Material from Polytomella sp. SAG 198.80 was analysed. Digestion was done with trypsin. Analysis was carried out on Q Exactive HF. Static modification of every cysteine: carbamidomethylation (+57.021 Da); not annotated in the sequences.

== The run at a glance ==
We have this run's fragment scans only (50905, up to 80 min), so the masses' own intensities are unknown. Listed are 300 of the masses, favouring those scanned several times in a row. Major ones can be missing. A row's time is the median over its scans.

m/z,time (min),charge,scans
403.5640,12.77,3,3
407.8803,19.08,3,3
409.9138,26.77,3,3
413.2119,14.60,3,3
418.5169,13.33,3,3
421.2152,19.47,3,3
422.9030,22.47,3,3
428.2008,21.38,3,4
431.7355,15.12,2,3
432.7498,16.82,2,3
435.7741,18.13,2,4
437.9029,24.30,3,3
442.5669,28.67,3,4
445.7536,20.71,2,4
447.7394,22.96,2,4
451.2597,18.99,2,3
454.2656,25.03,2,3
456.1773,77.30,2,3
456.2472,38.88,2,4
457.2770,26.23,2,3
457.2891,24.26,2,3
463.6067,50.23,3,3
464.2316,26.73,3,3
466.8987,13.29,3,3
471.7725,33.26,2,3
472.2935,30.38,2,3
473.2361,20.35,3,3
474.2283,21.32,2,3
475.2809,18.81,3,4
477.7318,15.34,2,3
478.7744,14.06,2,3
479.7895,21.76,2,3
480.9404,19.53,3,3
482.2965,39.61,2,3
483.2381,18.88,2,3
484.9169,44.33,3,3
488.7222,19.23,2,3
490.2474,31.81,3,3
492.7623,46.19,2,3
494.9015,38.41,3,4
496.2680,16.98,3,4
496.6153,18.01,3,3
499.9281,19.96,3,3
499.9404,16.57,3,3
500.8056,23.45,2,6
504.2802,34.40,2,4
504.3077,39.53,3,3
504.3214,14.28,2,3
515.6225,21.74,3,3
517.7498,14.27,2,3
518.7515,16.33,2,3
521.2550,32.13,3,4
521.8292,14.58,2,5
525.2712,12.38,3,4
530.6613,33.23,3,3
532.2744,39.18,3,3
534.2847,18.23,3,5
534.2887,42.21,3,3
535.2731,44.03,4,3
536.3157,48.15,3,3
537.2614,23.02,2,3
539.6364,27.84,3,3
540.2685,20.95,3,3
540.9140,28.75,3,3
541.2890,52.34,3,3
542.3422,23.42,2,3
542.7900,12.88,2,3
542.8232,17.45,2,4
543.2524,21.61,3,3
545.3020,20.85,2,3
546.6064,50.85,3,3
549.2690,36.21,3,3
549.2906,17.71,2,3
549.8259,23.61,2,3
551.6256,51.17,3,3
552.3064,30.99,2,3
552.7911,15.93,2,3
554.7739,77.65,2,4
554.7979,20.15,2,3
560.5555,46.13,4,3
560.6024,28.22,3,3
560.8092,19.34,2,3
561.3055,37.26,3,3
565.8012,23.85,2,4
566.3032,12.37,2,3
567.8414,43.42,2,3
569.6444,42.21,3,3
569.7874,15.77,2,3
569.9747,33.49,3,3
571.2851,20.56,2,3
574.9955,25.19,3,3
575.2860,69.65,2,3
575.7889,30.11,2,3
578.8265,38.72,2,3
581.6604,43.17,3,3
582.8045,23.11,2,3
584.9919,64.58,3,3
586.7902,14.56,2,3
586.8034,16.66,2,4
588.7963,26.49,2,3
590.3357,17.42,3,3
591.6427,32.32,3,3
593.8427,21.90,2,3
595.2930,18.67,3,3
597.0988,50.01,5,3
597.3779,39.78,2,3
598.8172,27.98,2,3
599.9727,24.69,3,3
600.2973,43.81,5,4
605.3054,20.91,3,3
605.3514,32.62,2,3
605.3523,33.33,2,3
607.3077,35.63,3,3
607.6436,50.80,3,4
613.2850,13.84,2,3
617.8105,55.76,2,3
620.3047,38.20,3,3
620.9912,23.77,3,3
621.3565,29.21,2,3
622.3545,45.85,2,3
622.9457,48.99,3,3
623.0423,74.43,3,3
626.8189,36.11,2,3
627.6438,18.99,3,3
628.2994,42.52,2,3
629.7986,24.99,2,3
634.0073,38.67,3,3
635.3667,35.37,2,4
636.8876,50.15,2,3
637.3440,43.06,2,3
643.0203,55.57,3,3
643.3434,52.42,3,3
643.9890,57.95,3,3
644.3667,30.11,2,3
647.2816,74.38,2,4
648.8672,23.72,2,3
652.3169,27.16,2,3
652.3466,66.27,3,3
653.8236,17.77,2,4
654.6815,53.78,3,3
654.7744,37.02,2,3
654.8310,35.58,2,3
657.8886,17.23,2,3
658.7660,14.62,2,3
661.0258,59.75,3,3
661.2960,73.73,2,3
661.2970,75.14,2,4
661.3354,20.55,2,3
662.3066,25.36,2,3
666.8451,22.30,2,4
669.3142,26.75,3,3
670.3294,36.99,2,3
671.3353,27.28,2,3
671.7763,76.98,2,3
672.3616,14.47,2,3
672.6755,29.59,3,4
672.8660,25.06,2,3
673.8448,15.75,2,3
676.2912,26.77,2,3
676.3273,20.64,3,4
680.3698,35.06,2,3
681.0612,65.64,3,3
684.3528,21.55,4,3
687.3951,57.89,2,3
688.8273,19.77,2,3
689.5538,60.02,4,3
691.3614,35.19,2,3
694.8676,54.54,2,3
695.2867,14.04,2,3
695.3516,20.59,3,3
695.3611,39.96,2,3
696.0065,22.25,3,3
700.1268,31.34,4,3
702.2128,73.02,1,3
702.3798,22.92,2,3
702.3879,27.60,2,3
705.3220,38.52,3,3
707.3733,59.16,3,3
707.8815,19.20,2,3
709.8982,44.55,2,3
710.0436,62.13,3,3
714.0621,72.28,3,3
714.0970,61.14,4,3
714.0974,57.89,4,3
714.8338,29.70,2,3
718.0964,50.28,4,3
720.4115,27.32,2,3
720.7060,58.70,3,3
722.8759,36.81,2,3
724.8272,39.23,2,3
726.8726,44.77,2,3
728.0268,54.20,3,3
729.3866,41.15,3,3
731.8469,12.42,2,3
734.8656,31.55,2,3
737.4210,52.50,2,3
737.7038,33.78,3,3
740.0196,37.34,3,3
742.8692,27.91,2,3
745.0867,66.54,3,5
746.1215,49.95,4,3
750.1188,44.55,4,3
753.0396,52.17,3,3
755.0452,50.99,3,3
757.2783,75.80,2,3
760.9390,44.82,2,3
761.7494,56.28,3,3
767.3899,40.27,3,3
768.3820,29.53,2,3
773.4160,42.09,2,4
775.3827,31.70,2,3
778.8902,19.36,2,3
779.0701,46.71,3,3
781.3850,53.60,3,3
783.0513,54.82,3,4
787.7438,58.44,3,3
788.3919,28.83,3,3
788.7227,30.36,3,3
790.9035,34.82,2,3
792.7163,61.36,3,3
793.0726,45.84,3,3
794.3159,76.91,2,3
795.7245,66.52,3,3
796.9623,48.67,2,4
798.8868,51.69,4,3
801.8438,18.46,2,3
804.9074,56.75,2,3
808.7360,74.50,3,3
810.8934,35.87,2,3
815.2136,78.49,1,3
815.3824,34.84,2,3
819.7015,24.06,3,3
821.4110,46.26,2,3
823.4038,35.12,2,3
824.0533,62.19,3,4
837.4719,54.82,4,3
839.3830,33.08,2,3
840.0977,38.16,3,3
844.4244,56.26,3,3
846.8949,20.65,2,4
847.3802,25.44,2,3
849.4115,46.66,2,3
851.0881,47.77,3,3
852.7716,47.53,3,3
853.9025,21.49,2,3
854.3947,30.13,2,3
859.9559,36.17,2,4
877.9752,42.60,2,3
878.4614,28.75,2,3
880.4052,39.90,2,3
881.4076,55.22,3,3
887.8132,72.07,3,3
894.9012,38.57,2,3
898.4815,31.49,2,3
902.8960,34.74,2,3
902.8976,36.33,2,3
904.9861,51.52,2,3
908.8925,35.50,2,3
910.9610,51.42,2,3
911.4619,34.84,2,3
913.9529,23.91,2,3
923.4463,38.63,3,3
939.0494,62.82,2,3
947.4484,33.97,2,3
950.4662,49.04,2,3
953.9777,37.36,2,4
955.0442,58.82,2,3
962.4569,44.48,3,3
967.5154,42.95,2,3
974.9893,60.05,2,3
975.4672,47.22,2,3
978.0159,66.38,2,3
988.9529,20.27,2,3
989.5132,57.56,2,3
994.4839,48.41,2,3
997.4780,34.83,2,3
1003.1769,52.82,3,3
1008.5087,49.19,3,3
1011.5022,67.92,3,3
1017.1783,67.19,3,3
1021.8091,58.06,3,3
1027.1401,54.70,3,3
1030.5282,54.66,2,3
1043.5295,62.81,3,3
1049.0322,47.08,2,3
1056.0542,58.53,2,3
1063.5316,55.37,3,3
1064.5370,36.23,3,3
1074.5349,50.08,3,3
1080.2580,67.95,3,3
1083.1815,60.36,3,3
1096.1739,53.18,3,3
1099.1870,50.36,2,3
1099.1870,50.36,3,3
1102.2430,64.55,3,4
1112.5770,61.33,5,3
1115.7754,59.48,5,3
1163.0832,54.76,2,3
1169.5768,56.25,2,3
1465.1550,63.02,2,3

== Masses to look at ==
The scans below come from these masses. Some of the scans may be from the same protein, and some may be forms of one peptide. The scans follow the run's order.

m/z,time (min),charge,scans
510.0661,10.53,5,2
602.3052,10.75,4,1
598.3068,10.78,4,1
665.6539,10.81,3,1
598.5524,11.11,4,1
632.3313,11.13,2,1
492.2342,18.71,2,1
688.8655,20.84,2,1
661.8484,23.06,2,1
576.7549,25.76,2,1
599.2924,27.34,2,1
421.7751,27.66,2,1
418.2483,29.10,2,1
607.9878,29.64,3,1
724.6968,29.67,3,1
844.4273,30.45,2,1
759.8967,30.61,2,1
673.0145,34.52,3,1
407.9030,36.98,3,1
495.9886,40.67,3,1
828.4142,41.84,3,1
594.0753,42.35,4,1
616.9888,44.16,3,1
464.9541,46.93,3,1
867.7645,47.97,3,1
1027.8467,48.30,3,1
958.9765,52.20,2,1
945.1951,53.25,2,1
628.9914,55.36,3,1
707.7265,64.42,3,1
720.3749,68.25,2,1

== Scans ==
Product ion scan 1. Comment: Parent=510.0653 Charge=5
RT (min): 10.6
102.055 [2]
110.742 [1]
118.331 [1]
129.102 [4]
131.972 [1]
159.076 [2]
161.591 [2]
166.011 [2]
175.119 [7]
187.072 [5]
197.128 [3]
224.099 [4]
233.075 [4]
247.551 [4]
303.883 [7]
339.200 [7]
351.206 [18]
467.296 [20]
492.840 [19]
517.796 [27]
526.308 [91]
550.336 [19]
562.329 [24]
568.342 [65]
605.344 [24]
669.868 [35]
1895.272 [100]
Fragment annotation: y1 at 175.119, y9 2+ at 526.308, y9 3+ at 351.206, y11 2+ at 605.344, y12 2+ at 669.868, b5 at 467.296, b6 at 568.342, y9-NH3 2+ at 517.796, b6-H2O at 550.336, SA internal at 159.076, GE internal at 187.072, PV internal at 197.128, PVAA internal at 339.200, immonium E at 102.055
Candidate: KPVAATPAGENGDESAPTTARPPRR (90%)
Protein: Hyaluronan/mRNA-binding protein domain-containing protein (PPAR00522_LOCUS22063, A0A7S0YTE5, Polytomella parva)

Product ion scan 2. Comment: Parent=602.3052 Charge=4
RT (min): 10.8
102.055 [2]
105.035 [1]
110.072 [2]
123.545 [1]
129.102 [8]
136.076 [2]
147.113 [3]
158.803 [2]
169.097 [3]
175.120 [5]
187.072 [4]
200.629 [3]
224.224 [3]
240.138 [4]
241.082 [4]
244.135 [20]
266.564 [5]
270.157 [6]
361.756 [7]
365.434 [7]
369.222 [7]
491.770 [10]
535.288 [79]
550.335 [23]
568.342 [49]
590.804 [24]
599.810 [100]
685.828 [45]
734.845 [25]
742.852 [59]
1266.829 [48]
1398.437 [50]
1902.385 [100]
Fragment annotation: y1 at 175.120, y3 at 369.222, y9 2+ at 491.770, y10 2+ at 535.288, y11 2+ at 599.810, y13 2+ at 685.828, y14 2+ at 742.852, b6 at 568.342, y11-H2O 2+ at 590.804, b6-H2O at 550.335, PA internal at 169.097, GE internal at 187.072, immonium E at 102.055
Candidate: KPVAATPAGENGDESAP[Oxidation]TTARPPR (35%)
Protein: Hyaluronan/mRNA-binding protein domain-containing protein (PPAR00522_LOCUS22063, A0A7S0YTE5, Polytomella parva), if the peptide is right

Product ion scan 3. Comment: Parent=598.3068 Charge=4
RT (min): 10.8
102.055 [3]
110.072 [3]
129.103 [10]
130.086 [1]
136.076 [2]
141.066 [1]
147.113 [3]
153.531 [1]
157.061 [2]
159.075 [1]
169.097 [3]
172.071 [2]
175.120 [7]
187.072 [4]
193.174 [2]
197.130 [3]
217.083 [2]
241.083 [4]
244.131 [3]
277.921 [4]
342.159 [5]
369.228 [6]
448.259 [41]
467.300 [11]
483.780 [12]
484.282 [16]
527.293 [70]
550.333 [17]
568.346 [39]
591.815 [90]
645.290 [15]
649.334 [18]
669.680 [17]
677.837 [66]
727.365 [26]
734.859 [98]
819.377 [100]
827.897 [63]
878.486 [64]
Against scan 1, the neutral mass is about 156.09 Da lighter. Shared peaks include scan 1's b5, b6 and y1. Shifted by that mass, divided by the ion's charge: that scan's y9 2+ to 448.259 (y8 2+ here), y11 2+ to 527.293 (y10 2+ here), y12 2+ to 591.815 (y11 2+ here).
Fragment annotation: y1 at 175.120, y3 at 369.228, y8 2+ at 448.259, y9 2+ at 483.780, y10 2+ at 527.293, y11 2+ at 591.815, y12 2+ at 649.334, y13 2+ at 677.837, y14 2+ at 734.859, y16 2+ at 827.897, b5 at 467.300, b6 at 568.346, y8-NH3 at 878.486, y16-NH3 2+ at 819.377, b6-H2O at 550.333, SA-H2O internal at 141.066, SA internal at 159.075, PA internal at 169.097, NG internal at 172.071, GE internal at 187.072, PV internal at 197.130, ES internal at 217.083, AAT internal at 244.131, immonium E at 102.055
Candidate: KPVAATPAGENGDESAPTTARPPR (99%)
Protein: Hyaluronan/mRNA-binding protein domain-containing protein (PPAR00522_LOCUS22063, A0A7S0YTE5, Polytomella parva)

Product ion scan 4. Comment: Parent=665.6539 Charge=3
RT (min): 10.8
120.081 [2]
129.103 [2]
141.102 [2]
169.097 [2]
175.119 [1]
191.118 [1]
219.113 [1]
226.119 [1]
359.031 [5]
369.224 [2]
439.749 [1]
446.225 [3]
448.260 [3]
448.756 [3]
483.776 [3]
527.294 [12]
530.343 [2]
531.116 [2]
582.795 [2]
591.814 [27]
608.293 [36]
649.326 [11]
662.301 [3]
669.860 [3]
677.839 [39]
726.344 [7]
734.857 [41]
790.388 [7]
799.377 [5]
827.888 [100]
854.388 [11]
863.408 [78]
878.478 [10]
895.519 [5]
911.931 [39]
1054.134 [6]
Against scan 3, this peptide measures about 395.26 Da lighter. The peaks in common include that scan's y8 2+, y9 2+, y10 2+, y11 2+, y12 2+, y13 2+, y14 2+ and y16 2+.
Fragment annotation: y1 at 175.119, y3 at 369.224, y8 at 895.519, y8 2+ at 448.260, y9 2+ at 483.776, y10 2+ at 527.294, y11 2+ at 591.814, y12 2+ at 649.326, y13 2+ at 677.839, y14 2+ at 734.857, y15 2+ at 799.377, y16 2+ at 827.888, y17 2+ at 863.408, y18 2+ at 911.931, y18 3+ at 608.293, y8-NH3 at 878.478, y8-NH3 2+ at 439.749, y14-NH3 2+ at 726.344, PA-CO internal at 141.102, PA internal at 169.097, PAG internal at 226.119
Candidate: ATPAGENGDESAPTTARPPR (99%)
Protein: Hyaluronan/mRNA-binding protein domain-containing protein (PPAR00522_LOCUS22063, A0A7S0YTE5, Polytomella parva)

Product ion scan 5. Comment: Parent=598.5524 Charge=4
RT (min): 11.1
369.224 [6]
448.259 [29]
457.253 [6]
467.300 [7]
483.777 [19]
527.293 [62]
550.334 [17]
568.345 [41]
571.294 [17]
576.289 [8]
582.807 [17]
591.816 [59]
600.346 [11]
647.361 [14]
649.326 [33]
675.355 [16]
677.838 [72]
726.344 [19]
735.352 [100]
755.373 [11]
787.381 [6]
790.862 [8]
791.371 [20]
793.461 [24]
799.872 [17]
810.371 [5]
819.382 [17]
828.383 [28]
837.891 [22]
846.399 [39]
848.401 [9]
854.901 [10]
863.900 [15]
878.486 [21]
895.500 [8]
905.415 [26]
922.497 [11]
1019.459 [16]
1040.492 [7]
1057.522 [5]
Against scan 3, the neutral mass is about 0.98 Da heavier. Shared peaks include that scan's b6, y3, y8 2+, y9 2+, y10 2+, y11 2+, y12 2+ and y13 2+. Moved by the same mass, divided by the ion's charge: that scan's y14 2+ to 735.352, y16 2+ to 828.383.
Fragment annotation: y3 at 369.224, y8 at 895.500, y8 2+ at 448.259, y9 2+ at 483.777, y10 2+ at 527.293, y11 2+ at 591.816, y12 2+ at 649.326, y13 2+ at 677.838, y14 2+ at 735.352, y15 2+ at 799.872, y16 2+ at 828.383, y17 2+ at 863.900, b5 at 467.300, b6 at 568.345, b9 at 793.461, b10 at 922.497, y8-NH3 at 878.486, y11-H2O 2+ at 582.807, y14-H2O 2+ at 726.344, y15-H2O 2+ at 790.862, y16-H2O 2+ at 819.382, y17-H2O 2+ at 854.901, b6-H2O at 550.334
Candidate: KPVAATPAGEN[Deamidated]GDESAPTTARPPR (99%)
Protein: Hyaluronan/mRNA-binding protein domain-containing protein (PPAR00522_LOCUS22063, A0A7S0YTE5, Polytomella parva)

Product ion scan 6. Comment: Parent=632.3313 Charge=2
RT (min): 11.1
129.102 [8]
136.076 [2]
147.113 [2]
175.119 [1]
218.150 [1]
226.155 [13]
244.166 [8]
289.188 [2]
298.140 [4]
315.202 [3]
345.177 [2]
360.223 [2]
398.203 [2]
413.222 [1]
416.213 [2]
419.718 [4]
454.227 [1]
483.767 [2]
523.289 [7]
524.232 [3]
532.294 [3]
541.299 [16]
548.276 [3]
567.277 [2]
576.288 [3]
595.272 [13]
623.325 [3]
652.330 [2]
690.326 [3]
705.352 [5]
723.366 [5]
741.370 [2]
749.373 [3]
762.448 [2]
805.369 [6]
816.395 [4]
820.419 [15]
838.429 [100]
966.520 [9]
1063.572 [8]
Fragment annotation: y1 at 147.113, y2 at 244.166, y3 at 315.202, y5 at 541.299, y8 at 838.429, y8 2+ at 419.718, y9 at 966.520, y9 2+ at 483.767, y10 at 1063.572, y10 2+ at 532.294, b3 at 298.140, b5 at 523.289, b7 at 723.366, b8 at 820.419, y1-H2O at 129.102, y2-H2O at 226.155, y6-H2O at 652.330, b7-H2O at 705.352, parent-H2O 2+ at 623.325, PAEPE internal at 524.232, PAEPEA internal at 595.272
Candidate: EAPKPAEPEAPK (99%)
Protein: Hyaluronan/mRNA-binding protein domain-containing protein (PPAR00522_LOCUS22063, A0A7S0YTE5, Polytomella parva)

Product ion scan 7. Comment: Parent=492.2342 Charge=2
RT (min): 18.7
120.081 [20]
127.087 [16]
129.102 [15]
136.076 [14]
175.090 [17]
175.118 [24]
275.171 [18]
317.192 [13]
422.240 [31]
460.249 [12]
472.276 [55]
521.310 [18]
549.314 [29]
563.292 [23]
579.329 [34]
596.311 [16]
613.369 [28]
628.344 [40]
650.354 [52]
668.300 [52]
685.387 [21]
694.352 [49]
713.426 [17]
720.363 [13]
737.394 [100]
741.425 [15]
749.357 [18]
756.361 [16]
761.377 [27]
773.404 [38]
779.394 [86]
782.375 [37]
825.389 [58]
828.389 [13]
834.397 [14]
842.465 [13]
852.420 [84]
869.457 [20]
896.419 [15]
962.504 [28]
Fragment annotation: y1 at 175.118, y4 at 549.314, y5 at 650.354, y6 at 737.394, y7 at 852.420, y6-NH3 at 720.363, y7-H2O at 834.397, immonium F at 120.081
Candidate: MDSTFLNR (99%)
Protein: ABC superfamily ATPase (A6XGR7, Polytomella parva)

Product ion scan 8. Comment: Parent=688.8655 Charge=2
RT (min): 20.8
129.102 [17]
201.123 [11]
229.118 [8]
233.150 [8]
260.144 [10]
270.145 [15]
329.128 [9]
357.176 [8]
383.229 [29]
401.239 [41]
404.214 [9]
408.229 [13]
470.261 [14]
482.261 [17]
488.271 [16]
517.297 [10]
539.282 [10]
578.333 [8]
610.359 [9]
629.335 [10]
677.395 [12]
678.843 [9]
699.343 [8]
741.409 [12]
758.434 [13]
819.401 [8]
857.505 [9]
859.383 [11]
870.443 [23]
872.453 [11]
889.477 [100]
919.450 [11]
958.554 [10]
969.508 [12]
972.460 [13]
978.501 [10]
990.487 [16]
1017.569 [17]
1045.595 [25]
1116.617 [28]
Fragment annotation: y3 at 408.229, y5 at 578.333, y6 at 677.395, y8 at 889.477, y9 at 1017.569, b2 at 229.118, b8 at 870.443, b9 at 969.508, y1-H2O at 129.102, y8-NH3 at 872.453, a2 at 201.123, PDVAV internal at 482.261
Candidate: EVMKPDVAVFNK (99%)
Protein: Isochorismatase-like domain-containing protein (PPAR00522_LOCUS15219, A0A7S0V9V2, Polytomella parva)
Likely also present: CPASTVQILGAEK (2+, m/z 687.36): b3 at 329.128, y4 at 404.214, y5 at 517.297, y8 at 857.505, y9 at 958.554, y10 at 1045.595

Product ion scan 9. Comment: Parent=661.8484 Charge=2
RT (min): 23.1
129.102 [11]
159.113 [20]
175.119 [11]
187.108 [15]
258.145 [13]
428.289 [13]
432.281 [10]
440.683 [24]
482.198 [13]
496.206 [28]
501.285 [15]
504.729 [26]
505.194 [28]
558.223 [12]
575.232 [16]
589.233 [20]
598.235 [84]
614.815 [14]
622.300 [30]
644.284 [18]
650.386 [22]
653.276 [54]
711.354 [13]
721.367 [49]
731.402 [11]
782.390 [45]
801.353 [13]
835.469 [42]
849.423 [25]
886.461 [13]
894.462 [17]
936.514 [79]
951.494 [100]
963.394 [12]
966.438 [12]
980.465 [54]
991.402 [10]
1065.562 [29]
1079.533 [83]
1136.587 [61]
Fragment annotation: y4 at 432.281, y6 at 650.386, y8 at 835.469, y9 at 936.514, y10 at 1065.562, y11 at 1136.587, b2 at 187.108, b3 at 258.145, y1-H2O at 129.102, a2 at 159.113
Candidate: SVAETGQAFLTAK (99%)
Protein: Cytochrome b561 domain-containing protein (PPAR00522_LOCUS13647, A0A7S0YMP3, Polytomella parva)

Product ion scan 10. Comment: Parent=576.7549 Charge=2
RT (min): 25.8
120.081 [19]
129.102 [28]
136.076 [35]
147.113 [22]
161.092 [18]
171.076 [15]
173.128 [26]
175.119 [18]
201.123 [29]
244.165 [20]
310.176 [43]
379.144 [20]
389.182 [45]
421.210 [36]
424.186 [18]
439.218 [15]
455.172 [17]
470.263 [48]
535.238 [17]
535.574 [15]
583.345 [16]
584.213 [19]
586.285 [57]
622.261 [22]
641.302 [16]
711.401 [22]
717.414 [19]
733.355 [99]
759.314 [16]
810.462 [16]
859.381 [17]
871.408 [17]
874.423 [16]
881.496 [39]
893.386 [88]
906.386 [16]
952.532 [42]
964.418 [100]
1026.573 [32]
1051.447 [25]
Fragment annotation: y1 at 147.113, y2 at 310.176, y3 at 439.218, y4 at 586.285, y5 at 733.355, y6 at 893.386, y7 at 964.418, y8 at 1051.447, y1-H2O at 129.102, y3-H2O at 421.210, b2-H2O at 171.076, a2 at 161.092, ACF internal at 379.144, FFE internal at 424.186, CFF internal at 455.172, CFFE internal at 584.213, immonium F at 120.081, immonium Y at 136.076
Candidate: TSACFFEYK (99%)
Protein: tRNA-binding domain-containing protein (PPAR00522_LOCUS13356, A0A7S0YII0, Polytomella parva)

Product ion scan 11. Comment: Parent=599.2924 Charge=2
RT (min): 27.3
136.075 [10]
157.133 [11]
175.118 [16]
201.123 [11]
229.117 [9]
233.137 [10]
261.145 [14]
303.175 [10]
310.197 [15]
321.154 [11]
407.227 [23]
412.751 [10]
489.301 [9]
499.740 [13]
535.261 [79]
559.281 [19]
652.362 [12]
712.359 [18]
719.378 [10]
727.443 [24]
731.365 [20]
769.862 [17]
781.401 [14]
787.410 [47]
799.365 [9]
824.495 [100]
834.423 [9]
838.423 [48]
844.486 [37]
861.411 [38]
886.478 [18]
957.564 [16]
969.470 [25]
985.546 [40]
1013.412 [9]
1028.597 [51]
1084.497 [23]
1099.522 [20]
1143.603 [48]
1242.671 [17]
Fragment annotation: y5 at 489.301, y6 at 652.362, y7 at 781.401, y8 at 838.423, y9 at 969.470, y10 at 1084.497, b2 at 229.117, a2 at 201.123, immonium Y at 136.075
Candidate: LDMGEYSALAK (99%)
Protein: Thioredoxin domain-containing protein (PPAR00522_LOCUS13726, A0A7S0YJ00, Polytomella parva)

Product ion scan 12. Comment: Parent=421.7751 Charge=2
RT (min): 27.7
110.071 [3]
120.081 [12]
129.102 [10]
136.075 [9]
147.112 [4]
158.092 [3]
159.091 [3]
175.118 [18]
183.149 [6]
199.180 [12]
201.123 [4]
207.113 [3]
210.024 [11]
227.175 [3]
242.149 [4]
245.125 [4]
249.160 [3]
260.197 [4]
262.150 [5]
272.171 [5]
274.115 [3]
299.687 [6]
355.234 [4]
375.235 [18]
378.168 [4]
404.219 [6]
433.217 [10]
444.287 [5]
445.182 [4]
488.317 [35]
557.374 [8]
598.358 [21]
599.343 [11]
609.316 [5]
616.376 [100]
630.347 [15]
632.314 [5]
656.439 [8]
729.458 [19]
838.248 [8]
Fragment annotation: y1 at 175.118, y4 at 488.317, y5 at 616.376, y6 at 729.458, b2 at 227.175, b3 at 355.234, y1-NH3 at 158.092, y5-NH3 at 599.343, y5-H2O 2+ at 299.687, a2 at 199.180, SL internal at 201.123, IQ internal at 242.149
Candidate: LIQSLLR (75%)
Protein: Carbohydrate kinase PfkB domain-containing protein (PPAR00522_LOCUS4051, A0A7S0YBN2, Polytomella parva), if the peptide is right

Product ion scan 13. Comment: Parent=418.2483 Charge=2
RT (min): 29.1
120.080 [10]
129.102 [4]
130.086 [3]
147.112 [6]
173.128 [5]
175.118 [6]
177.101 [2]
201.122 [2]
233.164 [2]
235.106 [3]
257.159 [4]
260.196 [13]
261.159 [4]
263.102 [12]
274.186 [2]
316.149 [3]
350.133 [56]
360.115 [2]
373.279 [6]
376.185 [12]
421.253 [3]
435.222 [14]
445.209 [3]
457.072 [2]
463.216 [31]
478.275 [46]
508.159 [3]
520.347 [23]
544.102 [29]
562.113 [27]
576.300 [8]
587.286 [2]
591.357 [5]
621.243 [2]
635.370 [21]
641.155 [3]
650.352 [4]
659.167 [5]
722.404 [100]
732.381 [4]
Fragment annotation: y1 at 147.112, y2 at 260.196, y3 at 373.279, y4 at 520.347, y5 at 635.370, y6 at 722.404, b2 at 201.122, b3 at 316.149, b4 at 463.216, b5 at 576.300, y1-H2O at 129.102, y1-NH3 at 130.086, b4-H2O at 445.209, a2 at 173.128, a4 at 435.222, FL-CO internal at 233.164, DF-CO internal at 235.106, FL internal at 261.159, DF internal at 263.102, SDF internal at 350.133, DFL internal at 376.185, immonium F at 120.080
Candidate: LSDFLIK (99%)
Protein: Major facilitator superfamily (MFS) profile domain-containing protein (PPAR00522_LOCUS10507, A0A7S0V090, Polytomella parva)

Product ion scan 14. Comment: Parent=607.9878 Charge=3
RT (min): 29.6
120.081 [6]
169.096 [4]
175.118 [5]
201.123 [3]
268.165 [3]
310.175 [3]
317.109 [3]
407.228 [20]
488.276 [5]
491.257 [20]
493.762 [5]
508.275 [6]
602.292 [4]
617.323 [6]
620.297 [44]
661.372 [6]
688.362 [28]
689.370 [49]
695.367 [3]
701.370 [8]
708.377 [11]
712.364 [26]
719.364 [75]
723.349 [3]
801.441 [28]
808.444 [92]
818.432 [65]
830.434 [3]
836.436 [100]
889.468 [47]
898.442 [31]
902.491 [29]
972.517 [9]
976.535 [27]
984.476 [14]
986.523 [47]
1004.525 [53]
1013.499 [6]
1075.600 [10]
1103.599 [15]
Fragment annotation: y1 at 175.118, y4 at 491.257, y5 at 620.297, y6 at 719.364, y7 at 818.432, y8 at 889.468, y9 at 986.523, y9 2+ at 493.762, b7 at 689.370, b8 at 836.436, b10 at 1004.525, b11 at 1103.599, y5-H2O at 602.292, a7 at 661.372, a8 at 808.444, a10 at 976.535, a11 at 1075.600, PA internal at 169.096, IS internal at 201.123, PAV internal at 268.165, immonium F at 120.081
Candidate: FRGAISGFPAVVETSQR (99%)
Protein: Isochorismatase-like domain-containing protein (PPAR00522_LOCUS15219, A0A7S0V9V2, Polytomella parva)
Likely also present: DPTTLAEAIER (2+, m/z 608.31): y5 at 617.323, y6 at 688.362, y7 at 801.441, y8 at 902.491

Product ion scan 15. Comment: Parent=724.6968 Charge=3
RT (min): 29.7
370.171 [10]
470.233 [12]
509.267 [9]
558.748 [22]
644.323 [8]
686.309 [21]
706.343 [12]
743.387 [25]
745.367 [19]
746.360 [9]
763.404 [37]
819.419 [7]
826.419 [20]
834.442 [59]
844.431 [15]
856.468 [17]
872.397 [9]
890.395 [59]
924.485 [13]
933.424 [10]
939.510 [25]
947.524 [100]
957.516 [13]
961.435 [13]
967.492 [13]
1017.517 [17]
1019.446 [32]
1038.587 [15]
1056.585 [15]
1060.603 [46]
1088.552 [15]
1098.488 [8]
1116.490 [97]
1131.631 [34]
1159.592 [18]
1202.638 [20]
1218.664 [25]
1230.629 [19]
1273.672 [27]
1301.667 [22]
Fragment annotation: y5 at 470.233, y7 at 686.309, y9 at 890.395, y10 at 1019.446, y11 at 1116.490, y11 2+ at 558.748, b7 at 743.387, b8 at 856.468, b9 at 957.516, b10 at 1056.585, y11-H2O at 1098.488, y14-H2O 2+ at 706.343, b9-H2O at 939.510, b10-H2O at 1038.587
Candidate: LVTDKGEITVPEGFSEGSGIH (90%)
Protein: tRNA-binding domain-containing protein (PPAR00522_LOCUS13356, A0A7S0YII0, Polytomella parva)

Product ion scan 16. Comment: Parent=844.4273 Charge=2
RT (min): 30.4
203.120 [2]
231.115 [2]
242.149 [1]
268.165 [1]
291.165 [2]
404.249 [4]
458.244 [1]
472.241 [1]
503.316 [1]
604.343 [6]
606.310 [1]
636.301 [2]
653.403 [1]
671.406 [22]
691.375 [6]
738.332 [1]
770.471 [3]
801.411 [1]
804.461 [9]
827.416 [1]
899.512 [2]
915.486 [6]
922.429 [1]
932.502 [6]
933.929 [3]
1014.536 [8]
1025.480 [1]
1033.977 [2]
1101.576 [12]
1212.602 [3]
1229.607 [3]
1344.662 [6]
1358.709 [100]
Fragment annotation: y3 at 291.165, y4 at 404.249, y5 at 503.316, y7 at 671.406, y8 at 770.471, y9 at 899.512, y10 at 1014.536, y11 at 1101.576, y13 at 1344.662, b2 at 231.115, y7-H2O at 653.403, y12-NH3 at 1212.602, y12-H2O 2+ at 606.310, a2 at 203.120, VPA internal at 268.165
Candidate: VMLDQSDEVPAVIGSK (99%)
Protein: PCI domain-containing protein (PPAR00522_LOCUS14020, A0A7S0V359, Polytomella parva)

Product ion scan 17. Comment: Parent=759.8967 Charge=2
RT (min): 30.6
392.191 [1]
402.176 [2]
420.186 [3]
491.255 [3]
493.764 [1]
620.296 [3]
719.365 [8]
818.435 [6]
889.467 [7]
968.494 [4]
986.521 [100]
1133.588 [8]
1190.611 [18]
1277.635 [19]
Relative to scan 14, this peptide measures about 303.16 Da lighter. The peaks in common include that scan's y4, y5, y6, y7, y8, y9 and y9 2+.
Fragment annotation: y4 at 491.255, y5 at 620.296, y6 at 719.365, y7 at 818.435, y8 at 889.467, y9 at 986.521, y9 2+ at 493.764, y10 at 1133.588, y11 at 1190.611, y12 at 1277.635
Candidate: GAISGFPAVVETSQR (99%)
Protein: Isochorismatase-like domain-containing protein (PPAR00522_LOCUS15219, A0A7S0V9V2, Polytomella parva)

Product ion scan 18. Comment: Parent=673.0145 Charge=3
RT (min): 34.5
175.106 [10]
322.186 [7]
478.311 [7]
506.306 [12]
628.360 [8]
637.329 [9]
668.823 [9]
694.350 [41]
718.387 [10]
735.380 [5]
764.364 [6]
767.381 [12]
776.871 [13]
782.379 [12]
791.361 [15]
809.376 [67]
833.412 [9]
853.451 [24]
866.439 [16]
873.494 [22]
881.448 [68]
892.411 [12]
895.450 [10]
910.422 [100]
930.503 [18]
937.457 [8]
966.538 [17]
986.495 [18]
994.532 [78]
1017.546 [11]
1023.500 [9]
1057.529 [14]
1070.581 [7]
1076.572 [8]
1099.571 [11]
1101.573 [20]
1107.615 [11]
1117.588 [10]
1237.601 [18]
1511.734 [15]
Fragment annotation: y2 at 322.186, y5 at 637.329, y6 at 694.350, y7 at 809.376, y8 at 910.422, y9 at 1023.500, y13 at 1511.734, b5 at 506.306, b7 at 718.387, b8 at 881.448, b9 at 994.532, b10 at 1107.615, y7-H2O at 791.361, y8-H2O at 892.411, a5 at 478.311, a8 at 853.451, a9 at 966.538
Candidate: VLVGHPDYIITN[Deamidated]GSVEFR (99%)
Protein: ABC superfamily ATPase (A6XGR7, Polytomella parva)

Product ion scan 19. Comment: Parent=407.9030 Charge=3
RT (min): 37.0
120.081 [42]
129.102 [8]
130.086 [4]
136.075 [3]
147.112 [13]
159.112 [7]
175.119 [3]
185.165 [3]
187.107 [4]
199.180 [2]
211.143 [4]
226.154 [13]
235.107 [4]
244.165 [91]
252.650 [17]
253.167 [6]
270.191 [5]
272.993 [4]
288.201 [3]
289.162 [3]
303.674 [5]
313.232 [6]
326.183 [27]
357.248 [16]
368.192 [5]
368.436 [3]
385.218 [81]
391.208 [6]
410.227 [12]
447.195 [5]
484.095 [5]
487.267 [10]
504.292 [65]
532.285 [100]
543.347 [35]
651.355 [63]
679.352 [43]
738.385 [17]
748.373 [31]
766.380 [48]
Fragment annotation: y1 at 147.112, y2 at 244.165, y3 at 357.248, y5 at 543.347, b2 at 270.191, b3 at 385.218, b4 at 532.285, b5 at 679.352, b6 at 766.380, y1-H2O at 129.102, y1-NH3 at 130.086, y2-H2O at 226.154, b2-NH3 at 253.167, b3-NH3 at 368.192, b6-H2O at 748.373, a4 at 504.292, a5 at 651.355, a6 at 738.385, SV-CO internal at 159.112, SV internal at 187.107, IP internal at 211.143, FS internal at 235.107, immonium F at 120.081
Candidate: LRDFFSVIPK (99%)
Protein: PCI domain-containing protein (PPAR00522_LOCUS14020, A0A7S0V359, Polytomella parva)

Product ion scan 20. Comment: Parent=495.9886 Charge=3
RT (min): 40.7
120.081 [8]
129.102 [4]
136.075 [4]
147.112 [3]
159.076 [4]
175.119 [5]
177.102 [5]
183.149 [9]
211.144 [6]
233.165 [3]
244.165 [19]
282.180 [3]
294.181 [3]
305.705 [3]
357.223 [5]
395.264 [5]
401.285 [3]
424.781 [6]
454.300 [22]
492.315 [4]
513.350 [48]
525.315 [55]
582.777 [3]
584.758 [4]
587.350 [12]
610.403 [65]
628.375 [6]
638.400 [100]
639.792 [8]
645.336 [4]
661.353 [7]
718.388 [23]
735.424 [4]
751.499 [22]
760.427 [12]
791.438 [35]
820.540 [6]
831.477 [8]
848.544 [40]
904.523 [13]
Fragment annotation: y1 at 147.112, y2 at 244.165, y4 at 454.300, y7 at 751.499, y8 2+ at 424.781, b3 at 357.223, b5 at 525.315, b6 at 638.400, b8 at 848.544, y1-H2O at 129.102, a6 at 610.403, a8 at 820.540, IP-CO internal at 183.149, IP internal at 211.144, PAI internal at 282.180, AIPL internal at 395.264, PAIPL internal at 492.315
Candidate: SLRPAIPLLAPLPK (99%)
Protein: Nucleolar complex protein 2 homolog (PPAR00522_LOCUS11839, A0A7S0YEI8, Polytomella parva)

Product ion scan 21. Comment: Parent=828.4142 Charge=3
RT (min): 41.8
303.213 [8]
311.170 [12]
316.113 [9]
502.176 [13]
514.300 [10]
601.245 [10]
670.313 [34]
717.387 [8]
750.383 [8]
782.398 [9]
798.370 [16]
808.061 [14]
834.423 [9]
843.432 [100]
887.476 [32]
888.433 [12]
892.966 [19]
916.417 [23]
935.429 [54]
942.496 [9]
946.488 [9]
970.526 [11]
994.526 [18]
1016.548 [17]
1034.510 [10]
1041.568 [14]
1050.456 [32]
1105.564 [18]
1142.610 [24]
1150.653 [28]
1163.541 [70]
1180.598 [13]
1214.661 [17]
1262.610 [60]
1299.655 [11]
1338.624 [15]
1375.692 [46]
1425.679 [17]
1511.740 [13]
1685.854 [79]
Fragment annotation: y9 at 946.488, y11 at 1142.610, b8 at 916.417, b12 at 1338.624
Candidate: DRPEDVGFPPVEPVDVALSSQAR selected as M+3 (60%)
Protein: Major facilitator superfamily (MFS) profile domain-containing protein (PPAR00522_LOCUS10507, A0A7S0V090, Polytomella parva), if the peptide is right

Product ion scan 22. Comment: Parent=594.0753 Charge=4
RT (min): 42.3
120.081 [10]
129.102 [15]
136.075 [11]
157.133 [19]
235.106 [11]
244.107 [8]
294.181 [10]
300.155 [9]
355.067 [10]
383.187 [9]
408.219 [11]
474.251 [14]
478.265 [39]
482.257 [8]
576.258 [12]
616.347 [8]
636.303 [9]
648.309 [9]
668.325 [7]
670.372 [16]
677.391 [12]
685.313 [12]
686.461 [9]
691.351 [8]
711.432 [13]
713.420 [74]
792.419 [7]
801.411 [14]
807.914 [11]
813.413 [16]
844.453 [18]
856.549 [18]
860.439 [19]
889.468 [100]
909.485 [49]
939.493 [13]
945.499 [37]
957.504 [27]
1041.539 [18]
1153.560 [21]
Relative to scan 8, the neutral mass is about 996.56 Da heavier. Recurring here: that scan's y3, y6 and y8.
Fragment annotation: y3 at 408.219, y6 at 677.391, y7 at 792.419, y8 at 889.468, y16 2+ at 909.485, y1-H2O at 129.102, a2 at 157.133, VAE internal at 300.155, PDVA internal at 383.187, PDVAV internal at 482.257, immonium F at 120.081
Candidate: ALGNTVAELKEVMKPDVAVFNK (60%)
Protein: Isochorismatase-like domain-containing protein (PPAR00522_LOCUS15219, A0A7S0V9V2, Polytomella parva), if the peptide is right

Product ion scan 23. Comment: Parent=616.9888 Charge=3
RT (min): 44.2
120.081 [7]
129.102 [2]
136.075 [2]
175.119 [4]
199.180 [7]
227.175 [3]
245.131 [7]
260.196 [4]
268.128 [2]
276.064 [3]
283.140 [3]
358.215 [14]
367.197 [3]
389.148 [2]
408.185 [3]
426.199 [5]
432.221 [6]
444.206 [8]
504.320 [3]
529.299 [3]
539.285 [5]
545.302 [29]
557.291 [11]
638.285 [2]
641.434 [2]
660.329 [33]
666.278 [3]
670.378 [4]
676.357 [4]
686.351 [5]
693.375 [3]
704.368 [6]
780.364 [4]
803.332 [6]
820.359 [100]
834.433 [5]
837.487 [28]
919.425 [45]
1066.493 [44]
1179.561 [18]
Fragment annotation: y1 at 175.119, y3 at 432.221, y4 at 545.302, y5 at 660.329, y6 at 820.359, y7 at 919.425, y8 at 1066.493, b2 at 227.175, b7 at 670.378, y6-NH3 at 803.332, a2 at 199.180, CD internal at 276.064, CDI internal at 389.148, PSTSA internal at 444.206, PSTSAL internal at 557.291, immonium F at 120.081
Candidate: LLPSTSALFVCDIQER (99%)
Protein: Isochorismatase-like domain-containing protein (PPAR00522_LOCUS15219, A0A7S0V9V2, Polytomella parva)

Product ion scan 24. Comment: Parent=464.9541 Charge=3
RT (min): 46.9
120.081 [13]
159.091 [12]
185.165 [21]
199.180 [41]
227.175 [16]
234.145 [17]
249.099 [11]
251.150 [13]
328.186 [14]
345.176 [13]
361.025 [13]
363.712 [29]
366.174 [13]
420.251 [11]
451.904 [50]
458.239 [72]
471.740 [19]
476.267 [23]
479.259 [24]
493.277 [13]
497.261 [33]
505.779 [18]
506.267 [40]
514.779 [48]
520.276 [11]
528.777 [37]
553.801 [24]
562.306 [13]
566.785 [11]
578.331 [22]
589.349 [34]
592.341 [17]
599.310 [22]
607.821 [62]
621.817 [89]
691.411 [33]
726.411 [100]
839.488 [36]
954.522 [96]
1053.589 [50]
Fragment annotation: y2 at 234.145, y4 at 476.267, y5 at 589.349, y6 at 726.411, y6 2+ at 363.712, y7 at 839.488, y7 2+ at 420.251, y8 at 954.522, y9 at 1053.589, b2 at 227.175, y3-H2O at 345.176, a2 at 199.180, LVD internal at 328.186, DIH internal at 366.174, DIHL internal at 479.259, HLLE internal at 493.277
Candidate: LLLVDIHLLESK (99%)
Protein: PCI domain-containing protein (PPAR00522_LOCUS14020, A0A7S0V359, Polytomella parva)

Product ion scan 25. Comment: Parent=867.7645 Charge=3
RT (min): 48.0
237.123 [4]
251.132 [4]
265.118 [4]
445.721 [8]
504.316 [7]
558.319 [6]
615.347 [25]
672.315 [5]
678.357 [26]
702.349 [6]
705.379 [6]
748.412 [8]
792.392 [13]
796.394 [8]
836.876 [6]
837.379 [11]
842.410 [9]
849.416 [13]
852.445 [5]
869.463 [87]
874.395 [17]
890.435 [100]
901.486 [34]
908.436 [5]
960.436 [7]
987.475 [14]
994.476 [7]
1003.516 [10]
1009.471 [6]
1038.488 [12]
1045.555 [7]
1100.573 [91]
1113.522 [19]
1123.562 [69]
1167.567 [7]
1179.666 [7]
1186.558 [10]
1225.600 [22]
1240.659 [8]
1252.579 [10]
Fragment annotation: y6 at 678.357, y8 at 890.435, y8 2+ at 445.721, y9 at 1003.516, b9 at 874.395, b10 at 987.475, b11 at 1100.573
Candidate: LAGEVSEGMILSADQPLPDGAEFVR (90%)
Protein: tRNA-binding domain-containing protein (PPAR00522_LOCUS13356, A0A7S0YII0, Polytomella parva)

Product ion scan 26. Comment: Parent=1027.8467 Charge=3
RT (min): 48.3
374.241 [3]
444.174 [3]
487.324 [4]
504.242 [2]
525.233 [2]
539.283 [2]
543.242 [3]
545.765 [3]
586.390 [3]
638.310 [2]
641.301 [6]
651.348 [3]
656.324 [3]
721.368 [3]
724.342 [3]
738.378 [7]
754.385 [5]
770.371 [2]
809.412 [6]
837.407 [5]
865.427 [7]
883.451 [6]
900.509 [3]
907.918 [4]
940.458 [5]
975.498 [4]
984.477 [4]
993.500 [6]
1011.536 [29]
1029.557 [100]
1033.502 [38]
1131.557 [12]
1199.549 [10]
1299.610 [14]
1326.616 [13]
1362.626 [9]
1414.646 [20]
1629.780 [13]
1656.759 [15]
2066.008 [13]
Fragment annotation: y4 at 504.242, y5 at 641.301, y6 at 754.385, y9 at 1011.536, y11 at 1299.610, y12 at 1414.646, y14 at 1656.759, y18 at 2066.008, y18 2+ at 1033.502, y20 2+ at 1131.557, y9-H2O at 993.500, PLQAE internal at 539.283
Candidate: TAANSIYVPVPLQAEIDCQSGILHAEER (90%)
Protein: PCI domain-containing protein (PPAR00522_LOCUS14020, A0A7S0V359, Polytomella parva)
Likely also present: DLPTPEAGDAVVVHDAGAYGMAMASNYNLK (3+, m/z 1026.49): y3 at 374.241, y5 at 651.348, y6 at 738.378, y7 at 809.412, y8 at 940.458, y11 at 1199.549, y12 at 1362.626

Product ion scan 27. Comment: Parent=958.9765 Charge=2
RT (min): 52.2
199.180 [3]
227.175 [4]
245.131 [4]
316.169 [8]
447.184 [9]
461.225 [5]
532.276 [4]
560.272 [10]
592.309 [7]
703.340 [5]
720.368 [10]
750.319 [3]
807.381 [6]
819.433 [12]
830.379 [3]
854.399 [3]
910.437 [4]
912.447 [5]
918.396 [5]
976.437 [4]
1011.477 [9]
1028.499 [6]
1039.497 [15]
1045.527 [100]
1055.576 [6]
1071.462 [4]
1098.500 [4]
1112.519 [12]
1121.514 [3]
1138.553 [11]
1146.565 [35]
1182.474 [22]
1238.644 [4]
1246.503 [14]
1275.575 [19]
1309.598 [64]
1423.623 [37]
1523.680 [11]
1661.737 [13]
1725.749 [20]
Fragment annotation: y4 at 592.309, y5 at 720.368, y6 at 819.433, y8 at 1045.527, y9 at 1146.565, b2 at 227.175, b9 at 1098.500, y5-NH3 at 703.340, y8-NH3 at 1028.499, b7-H2O at 854.399, a2 at 199.180
Candidate: LLFSM[Oxidation]YTPEVQNW[Dioxidation]LK (35%)
Protein: Isochorismatase-like domain-containing protein (PPAR00522_LOCUS15219, A0A7S0V9V2, Polytomella parva), if the peptide is right

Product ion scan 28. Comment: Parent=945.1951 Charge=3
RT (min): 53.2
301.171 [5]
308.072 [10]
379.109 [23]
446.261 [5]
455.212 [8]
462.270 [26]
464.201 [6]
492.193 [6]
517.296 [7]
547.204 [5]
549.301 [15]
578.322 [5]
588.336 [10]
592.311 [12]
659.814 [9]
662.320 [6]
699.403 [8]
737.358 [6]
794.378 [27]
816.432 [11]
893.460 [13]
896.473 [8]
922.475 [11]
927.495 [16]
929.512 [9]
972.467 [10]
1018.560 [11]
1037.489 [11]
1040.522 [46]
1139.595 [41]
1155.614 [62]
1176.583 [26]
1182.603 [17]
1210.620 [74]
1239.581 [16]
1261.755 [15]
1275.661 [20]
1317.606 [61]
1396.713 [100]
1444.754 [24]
Fragment annotation: y4 at 446.261, y5 at 517.296, y6 at 588.336, y8 at 816.432, y9 at 929.512, y11 at 1155.614, y11 2+ at 578.322, y14 at 1444.754, b11 at 1261.755, y21-NH3 2+ at 1139.595, b9-NH3 at 1018.560, PEID internal at 455.212
Candidate: QLLLADRPQLLQSTTPEIDIAAALDK (90%)
Protein: Nucleolar complex protein 2 homolog (PPAR00522_LOCUS11839, A0A7S0YEI8, Polytomella parva)

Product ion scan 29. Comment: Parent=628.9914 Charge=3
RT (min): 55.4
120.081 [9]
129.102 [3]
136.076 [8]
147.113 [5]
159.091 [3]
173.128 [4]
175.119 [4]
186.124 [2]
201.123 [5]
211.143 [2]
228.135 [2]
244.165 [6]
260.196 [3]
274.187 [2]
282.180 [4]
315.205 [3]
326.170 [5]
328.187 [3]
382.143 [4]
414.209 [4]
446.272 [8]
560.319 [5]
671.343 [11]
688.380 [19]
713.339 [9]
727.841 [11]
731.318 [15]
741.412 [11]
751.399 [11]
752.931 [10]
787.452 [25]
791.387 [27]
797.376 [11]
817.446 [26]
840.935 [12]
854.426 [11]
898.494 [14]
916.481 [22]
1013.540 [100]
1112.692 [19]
Fragment annotation: y1 at 147.113, y2 at 260.196, y3 at 446.272, y4 at 560.319, y5 at 688.380, y6 at 787.452, y7 at 916.481, y8 at 1013.540, y1-H2O at 129.102, y5-NH3 at 671.343, y7-H2O at 898.494, b7-H2O at 854.426, VQ internal at 228.135, PEV internal at 326.170, FSM[Oxidation] internal at 382.143, immonium F at 120.081, immonium Y at 136.076, immonium W at 159.091
Candidate: LLFSM[Oxidation]YTPEVQNWLK (99%)
Protein: Isochorismatase-like domain-containing protein (PPAR00522_LOCUS15219, A0A7S0V9V2, Polytomella parva)

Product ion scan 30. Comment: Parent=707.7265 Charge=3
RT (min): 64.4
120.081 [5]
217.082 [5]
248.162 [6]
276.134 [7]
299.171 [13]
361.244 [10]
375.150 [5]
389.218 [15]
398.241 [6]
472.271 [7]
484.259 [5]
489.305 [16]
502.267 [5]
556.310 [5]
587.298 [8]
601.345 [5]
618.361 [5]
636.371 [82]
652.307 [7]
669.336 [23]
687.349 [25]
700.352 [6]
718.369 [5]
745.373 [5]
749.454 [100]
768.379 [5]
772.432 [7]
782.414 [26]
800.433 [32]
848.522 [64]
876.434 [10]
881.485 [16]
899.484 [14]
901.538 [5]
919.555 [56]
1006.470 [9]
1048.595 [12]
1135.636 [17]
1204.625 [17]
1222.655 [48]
Fragment annotation: y2 at 248.162, y3 at 361.244, y4 at 489.305, y5 at 636.371, y6 at 749.454, y7 at 848.522, y8 at 919.555, y9 at 1048.595, y10 at 1135.636, y11 at 1222.655, b3 at 299.171, b4 at 398.241, b6 at 556.310, b7 at 687.349, b8 at 800.433, y4-NH3 at 472.271, y5-H2O at 618.361, b7-H2O at 669.336, b8-H2O at 782.414, b9-H2O at 881.485, a8 at 772.432, SE internal at 217.082, FQ internal at 276.134, SSEA internal at 375.150, IFQ internal at 389.218, immonium F at 120.081
Candidate: LGQVGTMLVSSEAVIFQLTK (99%)
Protein: Isochorismatase-like domain-containing protein (PPAR00522_LOCUS15219, A0A7S0V9V2, Polytomella parva)

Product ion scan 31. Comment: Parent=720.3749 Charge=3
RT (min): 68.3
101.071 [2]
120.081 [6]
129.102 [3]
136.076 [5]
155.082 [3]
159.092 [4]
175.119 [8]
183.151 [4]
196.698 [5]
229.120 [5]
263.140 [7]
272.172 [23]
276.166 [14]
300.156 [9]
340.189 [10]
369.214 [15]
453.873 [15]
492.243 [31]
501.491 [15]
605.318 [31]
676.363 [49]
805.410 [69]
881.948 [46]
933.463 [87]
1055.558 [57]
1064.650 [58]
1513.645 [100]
Fragment annotation: y1 at 175.119, y2 at 276.166, y4 at 492.243, y5 at 605.318, y6 at 676.363, y7 at 805.410, y8 at 933.463, PEL internal at 340.189, immonium Q at 101.071
Candidate: APELLSMLQELQEALSETR selected as M+1 (90%)
Protein: Sas10 C-terminal domain-containing protein (PPAR00522_LOCUS15839, A0A7S0VGJ1, Polytomella parva)

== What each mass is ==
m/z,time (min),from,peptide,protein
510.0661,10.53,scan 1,KPVAATPAGENGDESAPTTARPPRR,Hyaluronan/mRNA-binding protein domain-containing protein (A0A7S0YTE5)
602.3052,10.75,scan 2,KPVAATPAGENGDESAP[Oxidation]TTARPPR (only a guess),"Hyaluronan/mRNA-binding protein domain-containing protein (A0A7S0YTE5), if the peptide is right"
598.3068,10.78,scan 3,KPVAATPAGENGDESAPTTARPPR,Hyaluronan/mRNA-binding protein domain-containing protein (A0A7S0YTE5)
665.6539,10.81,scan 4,ATPAGENGDESAPTTARPPR,Hyaluronan/mRNA-binding protein domain-containing protein (A0A7S0YTE5)
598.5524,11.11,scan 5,KPVAATPAGEN[Deamidated]GDESAPTTARPPR,Hyaluronan/mRNA-binding protein domain-containing protein (A0A7S0YTE5)
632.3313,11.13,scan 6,EAPKPAEPEAPK,Hyaluronan/mRNA-binding protein domain-containing protein (A0A7S0YTE5)
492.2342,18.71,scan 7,MDSTFLNR,ABC superfamily ATPase (A6XGR7)
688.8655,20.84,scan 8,EVMKPDVAVFNK,Isochorismatase-like domain-containing protein (A0A7S0V9V2)
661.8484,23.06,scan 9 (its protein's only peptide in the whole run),SVAETGQAFLTAK,Cytochrome b561 domain-containing protein (A0A7S0YMP3) (rests on one peptide)
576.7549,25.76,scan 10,TSACFFEYK,tRNA-binding domain-containing protein (A0A7S0YII0)
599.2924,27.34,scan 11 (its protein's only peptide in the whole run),LDMGEYSALAK,Thioredoxin domain-containing protein (A0A7S0YJ00) (rests on one peptide)
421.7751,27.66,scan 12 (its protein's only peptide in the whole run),LIQSLLR (uncertain),"Carbohydrate kinase PfkB domain-containing protein (A0A7S0YBN2), if the peptide is right (rests on one peptide)"
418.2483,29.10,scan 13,LSDFLIK,Major facilitator superfamily (MFS) profile domain-containing protein (A0A7S0V090)
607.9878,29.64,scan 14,FRGAISGFPAVVETSQR,Isochorismatase-like domain-containing protein (A0A7S0V9V2)
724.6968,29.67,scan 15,LVTDKGEITVPEGFSEGSGIH,tRNA-binding domain-containing protein (A0A7S0YII0)
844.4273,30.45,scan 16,VMLDQSDEVPAVIGSK,PCI domain-containing protein (A0A7S0V359)
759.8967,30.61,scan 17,GAISGFPAVVETSQR,Isochorismatase-like domain-containing protein (A0A7S0V9V2)
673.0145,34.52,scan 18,VLVGHPDYIITN[Deamidated]GSVEFR,ABC superfamily ATPase (A6XGR7)
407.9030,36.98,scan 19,LRDFFSVIPK,PCI domain-containing protein (A0A7S0V359)
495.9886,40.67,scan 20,SLRPAIPLLAPLPK,Nucleolar complex protein 2 homolog (A0A7S0YEI8)
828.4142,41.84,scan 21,DRPEDVGFPPVEPVDVALSSQAR selected as M+3 (uncertain),"Major facilitator superfamily (MFS) profile domain-containing protein (A0A7S0V090), if the peptide is right"
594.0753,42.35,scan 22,ALGNTVAELKEVMKPDVAVFNK (uncertain),"Isochorismatase-like domain-containing protein (A0A7S0V9V2), if the peptide is right"
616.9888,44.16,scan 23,LLPSTSALFVCDIQER,Isochorismatase-like domain-containing protein (A0A7S0V9V2)
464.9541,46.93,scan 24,LLLVDIHLLESK,PCI domain-containing protein (A0A7S0V359)
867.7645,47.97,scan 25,LAGEVSEGMILSADQPLPDGAEFVR,tRNA-binding domain-containing protein (A0A7S0YII0)
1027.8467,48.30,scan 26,TAANSIYVPVPLQAEIDCQSGILHAEER,PCI domain-containing protein (A0A7S0V359)
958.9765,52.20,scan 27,LLFSM[Oxidation]YTPEVQNW[Dioxidation]LK (only a guess),"Isochorismatase-like domain-containing protein (A0A7S0V9V2), if the peptide is right"
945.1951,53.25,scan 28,QLLLADRPQLLQSTTPEIDIAAALDK,Nucleolar complex protein 2 homolog (A0A7S0YEI8)
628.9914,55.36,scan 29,LLFSM[Oxidation]YTPEVQNWLK,Isochorismatase-like domain-containing protein (A0A7S0V9V2)
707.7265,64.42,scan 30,LGQVGTMLVSSEAVIFQLTK,Isochorismatase-like domain-containing protein (A0A7S0V9V2)
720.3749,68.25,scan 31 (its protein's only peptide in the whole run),APELLSMLQELQEALSETR selected as M+1,Sas10 C-terminal domain-containing protein (A0A7S0VGJ1) (rests on one peptide)

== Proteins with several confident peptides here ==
- Scans 1, 3, 4, 5 and 6: 4 peptides of Hyaluronan/mRNA-binding protein domain-containing protein (PPAR00522_LOCUS22063, A0A7S0YTE5, Polytomella parva). These scans cover residues 33-44 and 90-114 of its 187 residues. Scan 2 may belong here too.
- Scans 7 and 18: 2 peptides of ABC superfamily ATPase (A6XGR7, Polytomella parva). These scans cover residues 91-108 and 178-185 of its 237 residues.
- Scans 8, 14, 17, 23, 29 and 30: 6 peptides of Isochorismatase-like domain-containing protein (PPAR00522_LOCUS15219, A0A7S0V9V2, Polytomella parva). These scans cover residues 12-44, 75-101 and 156-175 of its 202 residues. Scans 22 and 27 may belong here too.
- Scans 10, 15 and 25: 3 peptides of tRNA-binding domain-containing protein (PPAR00522_LOCUS13356, A0A7S0YII0, Polytomella parva). These scans cover residues 164-188 and 236-265 of its 265 residues.
- Scans 16, 19, 24 and 26: 4 peptides of PCI domain-containing protein (PPAR00522_LOCUS14020, A0A7S0V359, Polytomella parva). These scans cover residues 70-79, 161-172, 192-219 and 255-270 of its 421 residues.
- Scans 20 and 28: 2 peptides of Nucleolar complex protein 2 homolog (PPAR00522_LOCUS11839, A0A7S0YEI8, Polytomella parva). These scans cover residues 94-119 and 156-169 of its 522 residues.